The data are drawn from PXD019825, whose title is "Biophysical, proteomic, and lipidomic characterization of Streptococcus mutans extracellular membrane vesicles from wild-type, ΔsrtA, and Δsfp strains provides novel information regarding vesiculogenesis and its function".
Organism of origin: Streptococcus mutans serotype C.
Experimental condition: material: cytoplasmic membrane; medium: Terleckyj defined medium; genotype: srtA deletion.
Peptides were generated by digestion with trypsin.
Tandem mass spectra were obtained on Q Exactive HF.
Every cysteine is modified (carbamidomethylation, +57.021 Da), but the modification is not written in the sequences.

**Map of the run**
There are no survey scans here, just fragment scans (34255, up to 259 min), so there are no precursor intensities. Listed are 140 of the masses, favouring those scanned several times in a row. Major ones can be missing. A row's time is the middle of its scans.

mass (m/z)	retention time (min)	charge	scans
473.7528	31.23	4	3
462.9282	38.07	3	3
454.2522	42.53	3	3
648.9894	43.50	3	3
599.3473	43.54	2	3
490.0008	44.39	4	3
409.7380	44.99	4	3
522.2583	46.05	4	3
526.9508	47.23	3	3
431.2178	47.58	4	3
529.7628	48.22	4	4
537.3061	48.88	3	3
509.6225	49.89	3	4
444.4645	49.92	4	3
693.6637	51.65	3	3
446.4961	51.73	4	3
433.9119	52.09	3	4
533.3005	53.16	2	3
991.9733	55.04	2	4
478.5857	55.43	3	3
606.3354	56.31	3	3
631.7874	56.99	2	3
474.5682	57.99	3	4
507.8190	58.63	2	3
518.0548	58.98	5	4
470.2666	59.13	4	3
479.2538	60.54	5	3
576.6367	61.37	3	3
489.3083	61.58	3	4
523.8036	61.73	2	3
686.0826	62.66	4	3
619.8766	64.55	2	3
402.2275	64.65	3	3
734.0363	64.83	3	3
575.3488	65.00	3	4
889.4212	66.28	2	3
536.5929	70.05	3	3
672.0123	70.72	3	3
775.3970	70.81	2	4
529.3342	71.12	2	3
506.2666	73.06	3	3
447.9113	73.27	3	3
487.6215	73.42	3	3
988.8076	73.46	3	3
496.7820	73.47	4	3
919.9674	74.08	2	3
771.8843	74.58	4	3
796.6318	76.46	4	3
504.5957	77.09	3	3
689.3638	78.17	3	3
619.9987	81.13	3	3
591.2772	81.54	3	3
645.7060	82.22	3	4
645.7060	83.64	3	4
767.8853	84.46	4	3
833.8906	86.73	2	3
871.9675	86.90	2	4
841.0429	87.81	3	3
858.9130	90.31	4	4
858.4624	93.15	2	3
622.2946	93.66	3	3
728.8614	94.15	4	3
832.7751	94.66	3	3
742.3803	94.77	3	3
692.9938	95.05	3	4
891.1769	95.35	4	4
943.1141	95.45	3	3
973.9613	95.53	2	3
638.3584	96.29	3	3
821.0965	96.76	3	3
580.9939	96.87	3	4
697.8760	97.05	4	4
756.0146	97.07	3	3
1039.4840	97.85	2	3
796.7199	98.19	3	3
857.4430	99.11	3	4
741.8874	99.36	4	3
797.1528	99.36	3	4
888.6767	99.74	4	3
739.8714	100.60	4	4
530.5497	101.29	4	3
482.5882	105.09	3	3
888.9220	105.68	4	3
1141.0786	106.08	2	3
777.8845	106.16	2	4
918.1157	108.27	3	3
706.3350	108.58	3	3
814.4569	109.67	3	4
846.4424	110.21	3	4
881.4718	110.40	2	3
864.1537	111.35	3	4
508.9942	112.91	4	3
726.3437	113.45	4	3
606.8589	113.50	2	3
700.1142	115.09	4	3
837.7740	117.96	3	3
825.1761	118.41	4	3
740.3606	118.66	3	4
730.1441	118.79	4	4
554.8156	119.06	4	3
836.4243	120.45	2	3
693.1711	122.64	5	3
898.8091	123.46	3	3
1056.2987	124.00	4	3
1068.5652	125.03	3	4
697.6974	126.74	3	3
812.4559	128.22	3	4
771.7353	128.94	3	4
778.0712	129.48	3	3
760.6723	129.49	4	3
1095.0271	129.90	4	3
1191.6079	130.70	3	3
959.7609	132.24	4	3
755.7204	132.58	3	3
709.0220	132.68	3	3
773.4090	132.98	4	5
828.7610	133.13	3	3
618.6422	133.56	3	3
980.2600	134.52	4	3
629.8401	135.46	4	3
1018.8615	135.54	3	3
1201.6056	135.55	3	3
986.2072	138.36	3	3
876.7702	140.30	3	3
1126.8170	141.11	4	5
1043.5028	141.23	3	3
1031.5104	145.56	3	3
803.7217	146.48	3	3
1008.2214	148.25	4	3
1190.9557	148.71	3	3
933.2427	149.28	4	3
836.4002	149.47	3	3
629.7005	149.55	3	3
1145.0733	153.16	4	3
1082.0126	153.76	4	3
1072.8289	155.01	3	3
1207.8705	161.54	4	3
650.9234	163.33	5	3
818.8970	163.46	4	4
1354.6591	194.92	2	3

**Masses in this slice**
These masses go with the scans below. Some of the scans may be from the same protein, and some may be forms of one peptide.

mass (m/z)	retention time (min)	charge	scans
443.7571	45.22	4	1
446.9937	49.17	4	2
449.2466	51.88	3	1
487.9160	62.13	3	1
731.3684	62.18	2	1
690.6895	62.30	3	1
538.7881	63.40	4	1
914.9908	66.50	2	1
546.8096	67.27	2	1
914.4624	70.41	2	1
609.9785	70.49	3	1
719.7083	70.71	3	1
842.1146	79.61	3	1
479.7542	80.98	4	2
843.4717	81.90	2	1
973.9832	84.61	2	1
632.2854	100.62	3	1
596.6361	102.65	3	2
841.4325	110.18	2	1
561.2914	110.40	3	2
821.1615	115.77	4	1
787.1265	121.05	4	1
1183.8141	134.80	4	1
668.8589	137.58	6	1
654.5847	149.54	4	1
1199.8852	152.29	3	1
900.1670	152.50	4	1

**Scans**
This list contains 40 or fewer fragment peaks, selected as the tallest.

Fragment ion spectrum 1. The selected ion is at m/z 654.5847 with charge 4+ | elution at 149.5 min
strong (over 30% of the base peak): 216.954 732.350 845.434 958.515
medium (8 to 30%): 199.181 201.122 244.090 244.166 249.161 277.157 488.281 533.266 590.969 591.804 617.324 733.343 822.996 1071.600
Fragment matches: [(845.434, "y(7)"), (732.350, "y(6)"), (958.515, "y(8)"), (617.324, "y(5)"), (1071.600, "y(9)"), (488.281, "y(4)"), (249.161, "a(2)"), (277.157, "b(2)"), (533.266, "b(4)")]
Suggested sequence: IYQQYFMVSNAAQLLIDEALER
Match confidence: high, 90%
Source protein: Alpha-1,4 glucan phosphorylase (glgP, A0AAX1K2T9)

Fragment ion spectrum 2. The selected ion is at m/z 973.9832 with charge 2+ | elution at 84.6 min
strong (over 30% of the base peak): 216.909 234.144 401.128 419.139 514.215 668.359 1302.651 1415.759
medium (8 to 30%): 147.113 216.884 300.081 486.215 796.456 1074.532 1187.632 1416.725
Fragment matches: [(401.128, "b(4)-H2O"), (419.139, "b(4)"), (1415.759, "y(12)"), (1302.651, "y(11)"), (514.215, "b(5)-H2O"), (234.144, "y(2)"), (796.456, "y(7)"), (1074.532, "y(9)"), (1187.632, "y(10)"), (147.113, "y(1)"), (300.081, "b(3)-H2O")]
Suggested sequence: DSDTIIDLYDK(+14.02)GTYVSK
Match confidence: low, 40%
Source protein: Alpha-1,4 glucan phosphorylase (glgP, A0AAX1K2T9), if the peptide is right

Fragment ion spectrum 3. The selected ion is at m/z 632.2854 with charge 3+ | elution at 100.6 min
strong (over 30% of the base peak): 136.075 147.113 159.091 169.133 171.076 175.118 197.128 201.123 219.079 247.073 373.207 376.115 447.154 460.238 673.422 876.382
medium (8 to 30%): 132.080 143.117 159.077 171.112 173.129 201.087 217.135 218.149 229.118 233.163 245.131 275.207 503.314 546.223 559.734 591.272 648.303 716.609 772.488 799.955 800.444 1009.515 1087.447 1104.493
Fragment matches: [(219.079, "a(2)"), (373.207, "y(3)"), (460.238, "y(4)"), (376.115, "b(3)"), (447.154, "b(4)"), (147.113, "y(1)"), (247.073, "b(2)"), (876.382, "y(8)"), (648.303, "y(6)"), (1104.493, "y(10)"), (591.272, "y(5)"), (546.223, "b(5)")]
Suggested sequence: DMEAVMLDINNGMSPEK selected as M+1
Match confidence: very high, 99%
Source protein: ABC transporter permease/substrate binding protein (IGS65_002940, A0AAX1K4T5)

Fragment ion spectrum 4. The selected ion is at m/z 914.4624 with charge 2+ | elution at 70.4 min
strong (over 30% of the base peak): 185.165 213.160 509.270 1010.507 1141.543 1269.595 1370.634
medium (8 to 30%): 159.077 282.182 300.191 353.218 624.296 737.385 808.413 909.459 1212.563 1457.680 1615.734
Fragment matches: [(185.165, "a(2)"), (1269.595, "y(12)"), (1141.543, "y(10)"), (1010.507, "y(9)"), (509.270, "y(4)"), (213.160, "b(2)"), (1370.634, "y(13)"), (300.191, "b(3)"), (909.459, "y(8)"), (1457.680, "y(14)"), (808.413, "y(7)"), (282.182, "b(3)-H2O"), (624.296, "y(5)"), (1615.734, "y(16)"), (1212.563, "y(11)"), (737.385, "y(6)"), (353.218, "b(4)-H2O"), (159.077, "int. SA")]
Suggested sequence: LVSASTGAMTTALDQAYK
Match confidence: very high, 99%
Source protein: ABC transporter permease/substrate binding protein (IGS65_002940, A0AAX1K4T5)

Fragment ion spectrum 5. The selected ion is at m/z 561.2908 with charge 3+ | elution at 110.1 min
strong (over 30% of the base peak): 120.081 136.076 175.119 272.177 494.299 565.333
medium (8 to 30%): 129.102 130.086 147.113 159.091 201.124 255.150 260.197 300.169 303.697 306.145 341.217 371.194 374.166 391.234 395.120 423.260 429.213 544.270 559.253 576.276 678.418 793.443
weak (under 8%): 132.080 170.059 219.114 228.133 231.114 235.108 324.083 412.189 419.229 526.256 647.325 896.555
Fragment matches: [(120.081, "imm F"), (565.333, "y(5)"), (136.076, "imm Y"), (272.177, "a(2)"), (494.299, "y(4)"), (147.113, "y(1)"), (678.418, "y(6)"), (159.091, "imm W"), (429.213, "b(3)"), (260.197, "y(2)"), (306.145, "int. AAY"), (300.169, "b(2)"), (423.260, "y(3)"), (129.102, "y(1)-H2O"), (793.443, "y(7)"), (576.276, "b(4)"), (371.194, "int. DLAA"), (130.086, "y(1)-NH3"), (235.108, "int. AY"), (647.325, "b(5)"), (219.114, "int. FA"), (419.229, "int. LAAY")]
Suggested sequence: WLEFANQDLAAYIK
Match confidence: very high, 99%
Source protein: Alpha-1,4 glucan phosphorylase (glgP, A0AAX1K2T9)

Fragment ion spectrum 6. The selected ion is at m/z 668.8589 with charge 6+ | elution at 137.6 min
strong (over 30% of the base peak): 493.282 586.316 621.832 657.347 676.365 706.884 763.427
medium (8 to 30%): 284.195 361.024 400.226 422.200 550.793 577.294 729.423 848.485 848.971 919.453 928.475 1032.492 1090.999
Fragment matches: [(657.347, "y(14)^2"), (706.884, "y(15)^2"), (586.316, "y(12)^2"), (621.832, "y(13)^2"), (493.282, "y(10)^2"), (763.427, "y(16)^2"), (848.485, "y(18)^2"), (550.793, "y(11)^2"), (422.200, "b(4)-H2O"), (400.226, "y(4)"), (284.195, "int. VIA")]
Suggested sequence: ENPVVINTIASHHGDVEAQSVIAVLVAAADALSSARPGAR selected as M+2
Match confidence: low, 55%
Source protein: Ribonuclease Y (rny, Q8DVK7), if the peptide is right

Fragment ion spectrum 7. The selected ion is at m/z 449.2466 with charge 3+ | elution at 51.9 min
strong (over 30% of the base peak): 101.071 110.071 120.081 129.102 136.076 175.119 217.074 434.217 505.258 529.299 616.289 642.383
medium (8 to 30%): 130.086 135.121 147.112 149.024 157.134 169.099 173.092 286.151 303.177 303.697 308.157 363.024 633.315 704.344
Fragment matches: [(505.258, "y(4)"), (175.119, "y(1)"), (434.217, "y(3)"), (101.071, "imm Q"), (616.289, "y(5)-NH3"), (529.299, "b(5)"), (642.383, "b(6)"), (633.315, "y(5)"), (303.177, "y(2)"), (286.151, "y(2)-NH3"), (173.092, "b(2)")]
Suggested sequence: TAKDLLAQAMQR
Match confidence: very high, 99%
Source protein: Ribonuclease Y (rny, Q8DVK7)

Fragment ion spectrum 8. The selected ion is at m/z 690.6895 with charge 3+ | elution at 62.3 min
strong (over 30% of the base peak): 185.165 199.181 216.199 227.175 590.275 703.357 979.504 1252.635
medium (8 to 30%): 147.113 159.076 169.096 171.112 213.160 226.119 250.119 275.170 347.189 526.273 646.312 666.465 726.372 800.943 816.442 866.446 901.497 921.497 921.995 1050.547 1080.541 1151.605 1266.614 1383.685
Relative to scan 4, the neutral mass is about 242.14 Da heavier. Recurring here: scan 4's b(2). Moved by the same mass: scan 4's y(5) to 866.446 (y(7) here), y(6) to 979.504 (y(8) here), y(7) to 1050.547 (y(9) here), y(8) to 1151.605 (y(10) here), y(9) to 1252.635 (y(11) here).
Fragment matches: [(185.165, "a(2)"), (979.504, "y(8)"), (1252.635, "y(11)"), (213.160, "b(2)"), (1050.547, "y(9)"), (866.446, "y(7)"), (147.113, "y(1)"), (1151.605, "y(10)"), (1383.685, "y(12)")]
Suggested sequence: LVSASTGAMTTALDQAYKNK
Match confidence: high, 90%
Source protein: ABC transporter permease/substrate binding protein (IGS65_002940, A0AAX1K4T5)

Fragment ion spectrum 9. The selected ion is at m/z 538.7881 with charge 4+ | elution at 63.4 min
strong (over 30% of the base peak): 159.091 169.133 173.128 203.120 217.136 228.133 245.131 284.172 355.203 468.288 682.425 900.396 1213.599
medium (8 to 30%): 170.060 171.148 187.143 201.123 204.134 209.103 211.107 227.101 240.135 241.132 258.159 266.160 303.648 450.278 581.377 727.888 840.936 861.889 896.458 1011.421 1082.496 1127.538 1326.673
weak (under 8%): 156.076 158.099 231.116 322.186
Fragment matches: [(217.136, "a(2)"), (468.288, "y(4)"), (682.425, "y(6)"), (245.131, "b(2)"), (355.203, "y(3)"), (284.172, "y(2)"), (1213.599, "y(11)"), (581.377, "y(5)"), (266.160, "y(2)-H2O"), (840.936, "y(15)^2"), (1326.673, "y(12)"), (896.458, "y(16)-NH3^2"), (727.888, "y(13)^2"), (450.278, "y(4)-H2O"), (322.186, "int. LAH")]
Suggested sequence: IMVQPEKLSDDDVTILAHK
Match confidence: very high, 99%
Source protein: Ribonuclease Y (rny, Q8DVK7)

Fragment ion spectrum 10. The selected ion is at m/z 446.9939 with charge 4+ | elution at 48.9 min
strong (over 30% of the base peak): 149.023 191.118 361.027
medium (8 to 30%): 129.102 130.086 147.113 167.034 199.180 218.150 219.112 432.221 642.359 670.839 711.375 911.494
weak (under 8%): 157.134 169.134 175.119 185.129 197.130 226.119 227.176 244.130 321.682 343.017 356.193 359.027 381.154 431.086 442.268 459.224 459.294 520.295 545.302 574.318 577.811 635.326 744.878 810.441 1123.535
Fragment matches: [(199.180, "a(2)"), (129.102, "y(1)-H2O"), (670.839, "y(12)^2"), (911.494, "y(8)"), (711.375, "y(6)"), (147.113, "y(1)"), (218.150, "y(2)"), (130.086, "y(1)-NH3"), (810.441, "y(7)"), (227.176, "b(2)"), (574.318, "y(5)"), (635.326, "y(11)^2"), (459.294, "y(4)"), (520.295, "y(9)^2"), (577.811, "y(10)^2"), (381.154, "int. HDQ"), (442.268, "y(4)-NH3"), (356.193, "y(6)^2")]
Suggested sequence: LLAFADDKTVHDQLAK
Match confidence: very high, 99%
Source protein: Alpha-1,4 glucan phosphorylase (glgP, A0AAX1K2T9)

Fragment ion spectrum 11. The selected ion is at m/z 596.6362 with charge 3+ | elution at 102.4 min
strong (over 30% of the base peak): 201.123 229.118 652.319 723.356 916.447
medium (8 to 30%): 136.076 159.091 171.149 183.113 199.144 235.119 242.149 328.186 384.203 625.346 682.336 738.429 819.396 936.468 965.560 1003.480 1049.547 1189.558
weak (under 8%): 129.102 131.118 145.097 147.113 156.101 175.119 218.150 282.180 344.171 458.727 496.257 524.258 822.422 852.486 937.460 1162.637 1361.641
Fragment matches: [(201.123, "a(2)"), (229.118, "b(2)"), (916.447, "y(7)"), (159.091, "imm W"), (1003.480, "y(8)"), (171.149, "int. VV-CO"), (183.113, "y(3)^2"), (682.336, "y(5)"), (819.396, "y(6)"), (328.186, "b(3)"), (199.144, "int. VV"), (1189.558, "y(9)"), (235.119, "int. PH"), (496.257, "y(4)"), (129.102, "y(1)-H2O"), (147.113, "y(1)"), (218.150, "y(2)"), (458.727, "y(7)^2"), (1361.641, "y(11)")]
Suggested sequence: DIVVTAWSPHWMFAK
Match confidence: very high, 99%
Source protein: ABC transporter permease/substrate binding protein (IGS65_002940, A0AAX1K4T5)
Apparently also in the isolation window: IQVFHLLNVAGAYWR, charge 3, m/z 596.33; its peaks: y(1) 175.119, b(2) 242.149, y(3) 524.258, b(5) 625.346, y(5) 652.319, y(6) 723.356, b(6) 738.429, y(7) 822.422, y(8) 936.468, b(8) 965.560, y(9) 1049.547, y(10) 1162.637

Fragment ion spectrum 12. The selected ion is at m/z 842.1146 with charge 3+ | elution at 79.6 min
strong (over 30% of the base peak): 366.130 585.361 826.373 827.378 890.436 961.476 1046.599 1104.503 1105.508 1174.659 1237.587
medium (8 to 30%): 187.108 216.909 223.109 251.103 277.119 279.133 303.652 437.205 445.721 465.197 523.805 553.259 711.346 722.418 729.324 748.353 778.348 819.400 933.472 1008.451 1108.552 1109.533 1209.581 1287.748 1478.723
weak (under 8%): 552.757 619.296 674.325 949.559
Fragment matches: [(961.476, "b(9)"), (1046.599, "y(9)"), (1237.587, "b(11)"), (585.361, "y(5)"), (1174.659, "y(11)"), (890.436, "b(8)"), (1108.552, "b(10)"), (722.418, "y(6)"), (1478.723, "b(14)"), (523.805, "y(9)^2"), (437.205, "b(8)-NH3^2"), (277.119, "int. FE"), (819.400, "b(7)"), (748.353, "b(6)"), (1287.748, "y(12)"), (445.721, "b(8)^2"), (949.559, "y(8)"), (619.296, "b(11)^2"), (674.325, "int. PNLHPD")]
Suggested sequence: IREYGEAAAFEIGAPNLHPDLIK
Match confidence: very high, 99%
Source protein: Ribonuclease Y (rny, Q8DVK7)

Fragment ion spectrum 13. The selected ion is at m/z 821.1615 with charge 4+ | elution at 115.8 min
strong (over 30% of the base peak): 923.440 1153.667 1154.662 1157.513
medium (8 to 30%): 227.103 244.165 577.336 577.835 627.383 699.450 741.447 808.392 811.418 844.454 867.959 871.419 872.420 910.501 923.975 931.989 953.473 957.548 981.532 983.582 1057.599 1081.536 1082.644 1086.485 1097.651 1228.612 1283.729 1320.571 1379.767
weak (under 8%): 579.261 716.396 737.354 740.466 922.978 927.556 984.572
Fragment matches: [(1154.662, "y(10)"), (1157.513, "b(11)"), (923.440, "b(9)"), (627.383, "y(5)"), (1228.612, "y(21)-H2O^2"), (1086.485, "b(10)"), (577.835, "y(10)^2"), (227.103, "int. PE"), (867.959, "y(15)^2"), (1320.571, "b(12)"), (811.418, "y(14)^2"), (981.532, "y(17)^2"), (808.392, "b(8)"), (931.989, "y(16)^2"), (1057.599, "y(9)"), (579.261, "b(11)^2"), (740.466, "y(6)"), (737.354, "b(7)"), (922.978, "y(16)-H2O^2")]
Suggested sequence: GSNLHDLADYAYVQINDTHPSMVIPELIR
Match confidence: high, 90%
Source protein: Alpha-1,4 glucan phosphorylase (glgP, A0AAX1K2T9)
Apparently also in the isolation window: AKVILESIEVPEPVIQLMVEPK, charge 3, m/z 821.14; its peaks: y(2) 244.165, y(6) 716.396, b(7) 741.447, y(7) 844.454, b(10) 1082.644, y(10) 1153.667

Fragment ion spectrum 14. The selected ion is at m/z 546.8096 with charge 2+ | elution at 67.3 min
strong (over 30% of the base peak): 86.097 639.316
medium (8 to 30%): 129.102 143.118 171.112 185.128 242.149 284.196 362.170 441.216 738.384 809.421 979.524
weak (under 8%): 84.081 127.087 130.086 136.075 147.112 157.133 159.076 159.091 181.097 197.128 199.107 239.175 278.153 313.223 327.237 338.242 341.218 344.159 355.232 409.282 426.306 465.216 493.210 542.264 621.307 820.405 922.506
Fragment matches: [(86.097, "imm L/I"), (639.316, "y(5)"), (809.421, "y(7)"), (738.384, "y(6)"), (284.196, "b(3)"), (171.112, "b(2)"), (242.149, "int. GLA"), (362.170, "int. PTY"), (979.524, "y(9)"), (441.216, "y(3)"), (143.118, "a(2)"), (185.128, "int. LA"), (129.102, "y(1)-H2O"), (355.232, "b(4)"), (344.159, "int. PTY-H2O"), (147.112, "y(1)"), (341.218, "int. GLAV"), (278.153, "y(2)"), (327.237, "a(4)"), (621.307, "y(5)-H2O"), (493.210, "int. PTYM"), (84.081, "imm K-NH3"), (136.075, "imm Y"), (542.264, "y(4)"), (157.133, "int. LA-CO"), (199.107, "int. PT"), (181.097, "int. PT-H2O"), (922.506, "y(8)"), (197.128, "int. VP"), (130.086, "y(1)-NH3")]
Suggested sequence: LGLAVPTYMK
Match confidence: very high, 99%
Source protein: ABC transporter permease/substrate binding protein (IGS65_002940, A0AAX1K4T5)

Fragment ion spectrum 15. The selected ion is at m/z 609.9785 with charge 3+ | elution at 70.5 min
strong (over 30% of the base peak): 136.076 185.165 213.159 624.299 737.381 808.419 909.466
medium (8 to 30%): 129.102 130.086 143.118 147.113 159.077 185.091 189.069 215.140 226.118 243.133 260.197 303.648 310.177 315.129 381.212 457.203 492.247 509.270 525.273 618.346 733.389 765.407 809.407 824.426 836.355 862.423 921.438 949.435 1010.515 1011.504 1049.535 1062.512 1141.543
The same neutral mass as scan 4, at another charge and at about the same time. The peaks in common include scan 4's b(2), y(4), y(5), y(6), y(7), y(8) and y(9).
Fragment matches: [(185.165, "a(2)"), (737.381, "y(6)"), (808.419, "y(7)"), (909.466, "y(8)"), (624.299, "y(5)"), (213.159, "b(2)"), (136.076, "imm Y"), (1010.515, "y(9)"), (129.102, "y(1)-H2O"), (147.113, "y(1)"), (509.270, "y(4)"), (310.177, "y(2)"), (130.086, "y(1)-NH3"), (159.077, "int. SA"), (492.247, "y(4)-NH3"), (381.212, "y(3)"), (315.129, "int. DQA"), (303.648, "y(5)-H2O^2")]
Suggested sequence: LVSASTGAMTTALDQAYK
Match confidence: very high, 99%
Source protein: ABC transporter permease/substrate binding protein (IGS65_002940, A0AAX1K4T5)

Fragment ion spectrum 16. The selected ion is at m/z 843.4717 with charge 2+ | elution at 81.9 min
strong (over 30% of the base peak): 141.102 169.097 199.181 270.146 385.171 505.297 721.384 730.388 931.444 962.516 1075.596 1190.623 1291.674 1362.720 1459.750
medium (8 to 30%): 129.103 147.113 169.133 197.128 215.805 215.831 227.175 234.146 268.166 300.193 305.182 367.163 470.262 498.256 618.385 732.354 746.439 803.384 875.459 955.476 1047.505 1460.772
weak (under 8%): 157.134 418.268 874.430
Fragment matches: [(962.516, "y(9)"), (385.171, "int. PATD"), (1291.674, "y(12)"), (169.097, "int. PA"), (199.181, "a(2)"), (141.102, "int. PA-CO"), (730.388, "y(14)^2"), (1459.750, "y(14)"), (505.297, "y(5)"), (1190.623, "y(11)"), (1075.596, "y(10)"), (1362.720, "y(13)"), (270.146, "int. PAT"), (721.384, "y(14)-H2O^2"), (234.146, "y(2)"), (305.182, "y(3)"), (129.103, "y(1)-H2O"), (498.256, "int. PATDI"), (746.439, "y(7)"), (618.385, "y(6)"), (147.113, "y(1)"), (227.175, "b(2)"), (418.268, "y(4)")]
Suggested sequence: LIPATDISEQISLASK
Match confidence: very high, 99%
Source protein: Alpha-1,4 glucan phosphorylase (glgP, A0AAX1K2T9)

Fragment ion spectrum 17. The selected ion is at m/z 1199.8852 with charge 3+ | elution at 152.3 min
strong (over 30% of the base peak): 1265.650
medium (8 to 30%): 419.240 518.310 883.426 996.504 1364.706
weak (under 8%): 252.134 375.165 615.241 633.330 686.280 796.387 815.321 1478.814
Fragment matches: [(1265.650, "y(11)"), (518.310, "y(4)"), (419.240, "y(3)"), (996.504, "y(8)"), (1364.706, "y(12)"), (883.426, "y(7)"), (815.321, "b(7)"), (633.330, "y(5)"), (375.165, "int. PNY"), (796.387, "y(6)"), (615.241, "b(5)"), (686.280, "b(6)")]
Suggested sequence: DNQQEAEPNYWIEDDSWLVPTAISYDVPFR
Match confidence: high, 90%
Source protein: Alpha-1,4 glucan phosphorylase (glgP, A0AAX1K2T9)

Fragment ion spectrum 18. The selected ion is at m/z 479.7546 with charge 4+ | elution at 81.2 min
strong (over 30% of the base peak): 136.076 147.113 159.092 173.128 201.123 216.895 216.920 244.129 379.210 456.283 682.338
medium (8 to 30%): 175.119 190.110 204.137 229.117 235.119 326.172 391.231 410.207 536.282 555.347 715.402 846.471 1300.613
Compared with scan 11, this peptide measures about 128.10 Da heavier. Recurring here: scan 11's y(1) and y(5). Moved by the same mass: that scan's b(3) to 456.283 (b(4) here).
Fragment matches: [(159.092, "imm W"), (456.283, "b(4)"), (201.123, "y(2)-NH3"), (147.113, "y(1)"), (244.129, "b(2)"), (682.338, "y(5)"), (555.347, "b(5)"), (410.207, "y(6)^2")]
Suggested sequence: KDIVVTAWSPHWMFAK
Match confidence: high, 90%
Source protein: ABC transporter permease/substrate binding protein (IGS65_002940, A0AAX1K4T5)

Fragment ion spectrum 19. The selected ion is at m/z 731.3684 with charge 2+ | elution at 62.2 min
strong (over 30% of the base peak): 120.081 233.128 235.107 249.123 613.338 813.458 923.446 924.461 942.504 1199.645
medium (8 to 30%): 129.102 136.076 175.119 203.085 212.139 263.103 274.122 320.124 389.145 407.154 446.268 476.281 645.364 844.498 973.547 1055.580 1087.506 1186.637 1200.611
Fragment matches: [(235.107, "a(2)"), (942.504, "y(8)"), (813.458, "y(7)"), (613.338, "y(5)"), (120.081, "imm F"), (1199.645, "y(11)"), (320.124, "b(3)"), (263.103, "b(2)"), (389.145, "b(4)-H2O"), (1055.580, "y(9)"), (476.281, "y(4)"), (407.154, "b(4)"), (175.119, "y(1)")]
Suggested sequence: DFGSIESIHSITR
Match confidence: very high, 99%
Source protein: ABC transporter permease/substrate binding protein (IGS65_002940, A0AAX1K4T5)

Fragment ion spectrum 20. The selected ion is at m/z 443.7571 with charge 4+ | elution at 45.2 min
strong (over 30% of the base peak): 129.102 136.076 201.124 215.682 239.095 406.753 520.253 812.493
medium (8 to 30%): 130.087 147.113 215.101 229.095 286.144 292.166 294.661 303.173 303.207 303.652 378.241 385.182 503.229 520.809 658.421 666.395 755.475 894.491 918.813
Fragment matches: [(812.493, "y(8)"), (129.102, "y(1)-H2O"), (406.753, "y(8)^2"), (136.076, "imm Y"), (520.253, "b(4)"), (755.475, "y(7)"), (147.113, "y(1)"), (520.809, "y(10)^2"), (303.207, "y(3)"), (503.229, "b(4)-NH3"), (130.087, "y(1)-NH3"), (378.241, "y(7)^2"), (292.166, "b(2)"), (229.095, "int. NN"), (215.101, "int. VD"), (658.421, "y(6)")]
Suggested sequence: YKNNIVDLGPNLKGVK
Match confidence: very high, 99%
Source protein: ABC transporter permease/substrate binding protein (IGS65_002940, A0AAX1K4T5)

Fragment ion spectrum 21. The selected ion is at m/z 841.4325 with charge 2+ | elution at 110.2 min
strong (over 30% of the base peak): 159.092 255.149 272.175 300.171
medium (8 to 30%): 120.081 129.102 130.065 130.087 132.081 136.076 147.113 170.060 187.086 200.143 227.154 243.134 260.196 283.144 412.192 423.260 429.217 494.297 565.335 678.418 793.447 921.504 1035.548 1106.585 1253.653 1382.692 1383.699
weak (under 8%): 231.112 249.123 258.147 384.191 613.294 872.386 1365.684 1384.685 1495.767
The same neutral mass as scan 5, at another charge and at about the same time. The peaks in common include that scan's b(3), y(1), y(2), y(3), y(4), y(5), y(6) and y(7).
Fragment matches: [(272.175, "a(2)"), (159.092, "imm W"), (300.171, "b(2)"), (1106.585, "y(10)"), (1253.653, "y(11)"), (1035.548, "y(9)"), (1383.699, "y(12) isotope"), (1382.692, "y(12)"), (494.297, "y(4)"), (429.217, "b(3)"), (423.260, "y(3)"), (120.081, "imm F"), (678.418, "y(6)"), (565.335, "y(5)"), (136.076, "imm Y"), (793.447, "y(7)"), (260.196, "y(2)"), (147.113, "y(1)"), (129.102, "y(1)-H2O"), (243.134, "int. LE"), (921.504, "y(8)"), (130.087, "y(1)-NH3"), (1495.767, "y(13)"), (872.386, "b(7)-NH3")]
Suggested sequence: WLEFANQDLAAYIK
Match confidence: very high, 99%
Source protein: Alpha-1,4 glucan phosphorylase (glgP, A0AAX1K2T9)

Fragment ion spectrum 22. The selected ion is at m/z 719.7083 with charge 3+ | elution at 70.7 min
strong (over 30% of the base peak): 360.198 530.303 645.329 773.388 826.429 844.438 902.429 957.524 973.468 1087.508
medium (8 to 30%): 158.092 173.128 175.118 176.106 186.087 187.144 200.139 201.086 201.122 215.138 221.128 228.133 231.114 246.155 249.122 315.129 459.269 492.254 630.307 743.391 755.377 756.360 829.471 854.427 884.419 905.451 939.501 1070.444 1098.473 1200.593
Fragment matches: [(773.388, "y(7)"), (645.329, "y(6)"), (902.429, "y(8)"), (530.303, "y(5)"), (1087.508, "y(10)"), (973.468, "y(9)"), (957.524, "b(9)"), (826.429, "b(8)-H2O"), (360.198, "y(3)"), (844.438, "b(8)"), (459.269, "y(4)"), (756.360, "y(7)-NH3"), (743.391, "b(7)"), (175.118, "y(1)"), (884.419, "y(8)-H2O"), (630.307, "b(6)"), (186.087, "int. NA"), (315.129, "int. NAE"), (200.139, "b(2)"), (215.138, "int. LT"), (158.092, "y(1)-NH3"), (228.133, "int. LN"), (755.377, "y(7)-H2O"), (1200.593, "y(11)"), (187.144, "int. LT-CO"), (201.086, "int. AE"), (246.155, "y(2)")]
Suggested sequence: AKETAELTLLNAEQDAVNAR
Match confidence: very high, 99%
Source protein: Ribonuclease Y (rny, Q8DVK7)

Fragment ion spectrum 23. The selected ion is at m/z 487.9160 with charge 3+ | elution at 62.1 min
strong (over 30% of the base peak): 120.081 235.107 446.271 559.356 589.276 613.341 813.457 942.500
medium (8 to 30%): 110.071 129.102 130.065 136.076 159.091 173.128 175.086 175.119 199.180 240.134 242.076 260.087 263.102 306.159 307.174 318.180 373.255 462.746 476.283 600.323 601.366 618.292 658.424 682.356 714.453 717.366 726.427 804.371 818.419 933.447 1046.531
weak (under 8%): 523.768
The same neutral mass as scan 19, in a different charge state and at about the same time. Shared peaks include scan 19's b(2), y(1), y(4), y(5), y(7) and y(8).
Fragment matches: [(235.107, "a(2)"), (120.081, "imm F"), (613.341, "y(5)"), (813.457, "y(7)"), (942.500, "y(8)"), (476.283, "y(4)"), (175.119, "y(1)"), (110.071, "imm H"), (307.174, "y(5)^2"), (726.427, "y(6)"), (263.102, "b(2)"), (462.746, "y(8)-H2O^2"), (600.323, "y(11)^2")]
Suggested sequence: DFGSIESIHSITR
Match confidence: very high, 99%
Source protein: ABC transporter permease/substrate binding protein (IGS65_002940, A0AAX1K4T5)
Apparently also in the isolation window: VGFLLDTKGPEMR, charge 3, m/z 488.26; its peaks: y(2) 306.159, y(5) 589.276, y(6) 717.366, y(7) 818.419, y(8) 933.447, y(9) 1046.531

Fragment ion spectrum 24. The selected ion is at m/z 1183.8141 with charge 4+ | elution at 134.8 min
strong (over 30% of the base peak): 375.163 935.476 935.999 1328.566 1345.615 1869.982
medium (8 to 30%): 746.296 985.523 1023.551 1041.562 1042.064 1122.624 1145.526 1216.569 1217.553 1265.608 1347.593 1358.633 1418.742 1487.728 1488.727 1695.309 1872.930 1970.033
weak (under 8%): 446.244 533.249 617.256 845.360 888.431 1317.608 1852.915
Fragment matches: [(1345.615, "b(11)"), (1869.982, "y(16)"), (375.163, "int. PNY"), (935.476, "y(16)^2"), (1328.566, "b(11)-NH3"), (1488.727, "y(12) isotope"), (1487.728, "y(12)"), (1023.551, "y(8)"), (1122.624, "y(9)"), (1216.569, "b(10)"), (1042.064, "y(18)^2 isotope"), (1041.562, "y(18)^2"), (1145.526, "b(9)"), (1317.608, "a(11)"), (1852.915, "y(16)-NH3"), (888.431, "b(7)")]
Suggested sequence: QVFRDNQQEAEPNYWIEDDSWLVPTAISYDVPFRDFTLK
Match confidence: low, 60%
Source protein: Alpha-1,4 glucan phosphorylase (glgP, A0AAX1K2T9), if the peptide is right

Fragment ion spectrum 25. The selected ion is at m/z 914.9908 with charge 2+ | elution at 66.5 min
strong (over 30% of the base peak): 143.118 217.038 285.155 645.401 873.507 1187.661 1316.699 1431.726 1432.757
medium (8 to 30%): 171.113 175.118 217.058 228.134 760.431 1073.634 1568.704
Fragment matches: [(873.507, "y(7)"), (645.401, "y(5)"), (285.155, "b(3)"), (1187.661, "y(10)"), (1431.726, "y(12)"), (143.118, "a(2)"), (1316.699, "y(11)"), (760.431, "y(6)"), (171.113, "b(2)"), (1073.634, "y(9)"), (175.118, "y(1)"), (228.134, "int. IN")]
Suggested sequence: GINLDENSIIDTQIKR
Match confidence: very high, 99%
Source protein: Alpha-1,4 glucan phosphorylase (glgP, A0AAX1K2T9)

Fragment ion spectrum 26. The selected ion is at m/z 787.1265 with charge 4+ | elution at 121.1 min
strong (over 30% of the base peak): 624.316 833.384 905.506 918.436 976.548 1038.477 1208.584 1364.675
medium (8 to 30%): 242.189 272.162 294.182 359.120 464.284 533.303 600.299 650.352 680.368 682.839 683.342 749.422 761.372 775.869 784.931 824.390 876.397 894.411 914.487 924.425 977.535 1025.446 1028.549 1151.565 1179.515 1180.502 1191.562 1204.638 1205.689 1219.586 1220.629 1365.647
Fragment matches: [(1208.584, "y(10)"), (1038.477, "y(8)"), (918.436, "y(17)^2"), (1364.675, "y(12)"), (624.316, "y(5)"), (833.384, "y(15)^2"), (761.372, "y(6)"), (1179.515, "b(11)-H2O"), (775.869, "y(14)^2"), (924.425, "y(7)"), (294.182, "y(2)"), (1025.446, "b(9)"), (1151.565, "y(9)"), (683.342, "y(12)^2 isotope"), (464.284, "y(4)"), (824.390, "y(15)-H2O^2"), (1191.562, "y(10)-NH3"), (682.839, "y(12)^2"), (359.120, "int. N(+0.98)GEG"), (272.162, "b(3)"), (894.411, "b(8)"), (876.397, "b(8)-H2O")]
Suggested sequence: LASCFIDSMATLGIN(+0.98)GEGVGLNYHCGLFK
Match confidence: very high, 98%
Source protein: Alpha-1,4 glucan phosphorylase (glgP, A0AAX1K2T9)

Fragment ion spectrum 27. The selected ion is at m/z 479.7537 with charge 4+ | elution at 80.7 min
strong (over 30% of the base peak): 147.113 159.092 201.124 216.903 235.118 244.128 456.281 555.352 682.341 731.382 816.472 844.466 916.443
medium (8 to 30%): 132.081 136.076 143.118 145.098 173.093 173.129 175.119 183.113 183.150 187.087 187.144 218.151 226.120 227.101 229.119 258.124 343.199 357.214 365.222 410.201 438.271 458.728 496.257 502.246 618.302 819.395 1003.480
Same precursor as scan 18. The peaks in common include that scan's b(2), b(4), b(5), y(1), y(5) and y(6)^2.
Fragment matches: [(159.092, "imm W"), (456.281, "b(4)"), (916.443, "y(7)"), (244.128, "b(2)"), (235.118, "int. PH"), (201.124, "y(2)-NH3"), (682.341, "y(5)"), (147.113, "y(1)"), (555.352, "b(5)"), (145.098, "int. TA-CO"), (458.728, "y(7)^2"), (1003.480, "y(8)"), (357.214, "b(3)"), (819.395, "y(6)"), (410.201, "y(6)^2"), (226.120, "b(2)-H2O"), (229.119, "int. DI"), (183.113, "y(3)^2"), (496.257, "y(4)"), (218.151, "y(2)"), (438.271, "b(4)-H2O"), (502.246, "y(8)^2"), (173.093, "int. TA"), (258.124, "int. AW"), (365.222, "y(3)"), (227.101, "b(2)-NH3")]
Suggested sequence: KDIVVTAWSPHWMFAK
Match confidence: very high, 99%
Source protein: ABC transporter permease/substrate binding protein (IGS65_002940, A0AAX1K4T5)

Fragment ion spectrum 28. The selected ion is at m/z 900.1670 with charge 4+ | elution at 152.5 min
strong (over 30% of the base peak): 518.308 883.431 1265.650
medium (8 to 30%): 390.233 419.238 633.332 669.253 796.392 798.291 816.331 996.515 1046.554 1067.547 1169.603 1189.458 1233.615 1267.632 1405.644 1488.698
Same neutral mass as scan 17, in a different charge state and at about the same time. The peaks in common include scan 17's y(3), y(4), y(5), y(6), y(7), y(8) and y(11).
Fragment matches: [(1265.650, "y(11)"), (883.431, "y(7)"), (518.308, "y(4)"), (633.332, "y(5)"), (419.238, "y(3)"), (1067.547, "y(9)"), (996.515, "y(8)"), (669.253, "b(6)-NH3"), (1189.458, "b(10)"), (798.291, "b(7)-NH3"), (796.392, "y(6)")]
Suggested sequence: DNQQEAEPNYWIEDDSWLVPTAISYDVPFR
Match confidence: high, 90%
Source protein: Alpha-1,4 glucan phosphorylase (glgP, A0AAX1K2T9)

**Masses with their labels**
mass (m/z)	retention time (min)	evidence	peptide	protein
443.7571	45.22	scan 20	YKNNIVDLGPNLKGVK	ABC transporter permease/substrate binding protein (A0AAX1K4T5)
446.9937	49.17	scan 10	LLAFADDKTVHDQLAK	glgP
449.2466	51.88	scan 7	TAKDLLAQAMQR	rny
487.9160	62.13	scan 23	DFGSIESIHSITR	ABC transporter permease/substrate binding protein (A0AAX1K4T5)
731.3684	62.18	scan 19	DFGSIESIHSITR	ABC transporter permease/substrate binding protein (A0AAX1K4T5)
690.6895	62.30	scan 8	LVSASTGAMTTALDQAYKNK	ABC transporter permease/substrate binding protein (A0AAX1K4T5)
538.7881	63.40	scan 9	IMVQPEKLSDDDVTILAHK	rny
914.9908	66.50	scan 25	GINLDENSIIDTQIKR	glgP
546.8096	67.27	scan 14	LGLAVPTYMK	ABC transporter permease/substrate binding protein (A0AAX1K4T5)
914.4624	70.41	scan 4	LVSASTGAMTTALDQAYK	ABC transporter permease/substrate binding protein (A0AAX1K4T5)
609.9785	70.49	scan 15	LVSASTGAMTTALDQAYK	ABC transporter permease/substrate binding protein (A0AAX1K4T5)
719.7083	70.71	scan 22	AKETAELTLLNAEQDAVNAR	rny
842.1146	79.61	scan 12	IREYGEAAAFEIGAPNLHPDLIK	rny
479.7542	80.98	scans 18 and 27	KDIVVTAWSPHWMFAK	ABC transporter permease/substrate binding protein (A0AAX1K4T5)
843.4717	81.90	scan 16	LIPATDISEQISLASK	glgP
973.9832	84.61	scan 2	DSDTIIDLYDK(+14.02)GTYVSK (only a guess)	glgP, if the peptide is right
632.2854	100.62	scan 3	DMEAVMLDINNGMSPEK selected as M+1	ABC transporter permease/substrate binding protein (A0AAX1K4T5)
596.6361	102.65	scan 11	DIVVTAWSPHWMFAK	ABC transporter permease/substrate binding protein (A0AAX1K4T5)
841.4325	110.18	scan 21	WLEFANQDLAAYIK	glgP
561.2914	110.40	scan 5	WLEFANQDLAAYIK	glgP
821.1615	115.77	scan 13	GSNLHDLADYAYVQINDTHPSMVIPELIR	glgP
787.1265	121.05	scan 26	LASCFIDSMATLGIN(+0.98)GEGVGLNYHCGLFK	glgP
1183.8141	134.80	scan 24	QVFRDNQQEAEPNYWIEDDSWLVPTAISYDVPFRDFTLK (uncertain)	glgP, if the peptide is right
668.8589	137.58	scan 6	ENPVVINTIASHHGDVEAQSVIAVLVAAADALSSARPGAR selected as M+2 (uncertain)	rny, if the peptide is right
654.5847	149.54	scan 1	IYQQYFMVSNAAQLLIDEALER	glgP
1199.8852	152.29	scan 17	DNQQEAEPNYWIEDDSWLVPTAISYDVPFR	glgP
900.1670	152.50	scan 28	DNQQEAEPNYWIEDDSWLVPTAISYDVPFR	glgP

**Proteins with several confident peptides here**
- Scans 1, 5, 10, 13, 16, 17, 21, 25, 26 and 28: 8 peptides of Alpha-1,4 glucan phosphorylase (glgP, A0AAX1K2T9). These scans cover residues 109-137, 142-171, 241-291, 420-433, 450-465, 483-498 and 584-599 of its 758 residues. Scans 2 and 24 may belong here too.
- Scans 3, 4, 8, 11, 14, 15, 18, 19, 20, 23 and 27: 8 peptides of ABC transporter permease/substrate binding protein (IGS65_002940, A0AAX1K4T5). These scans cover residues 389-414, 458-493, 505-517 and 540-556 of its 576 residues.
- Scans 7, 9, 12 and 22: 4 peptides of Ribonuclease Y (rny, Q8DVK7). These scans cover residues 29-48, 204-215, 314-336 and 487-505 of its 535 residues. Scan 6 may belong here too.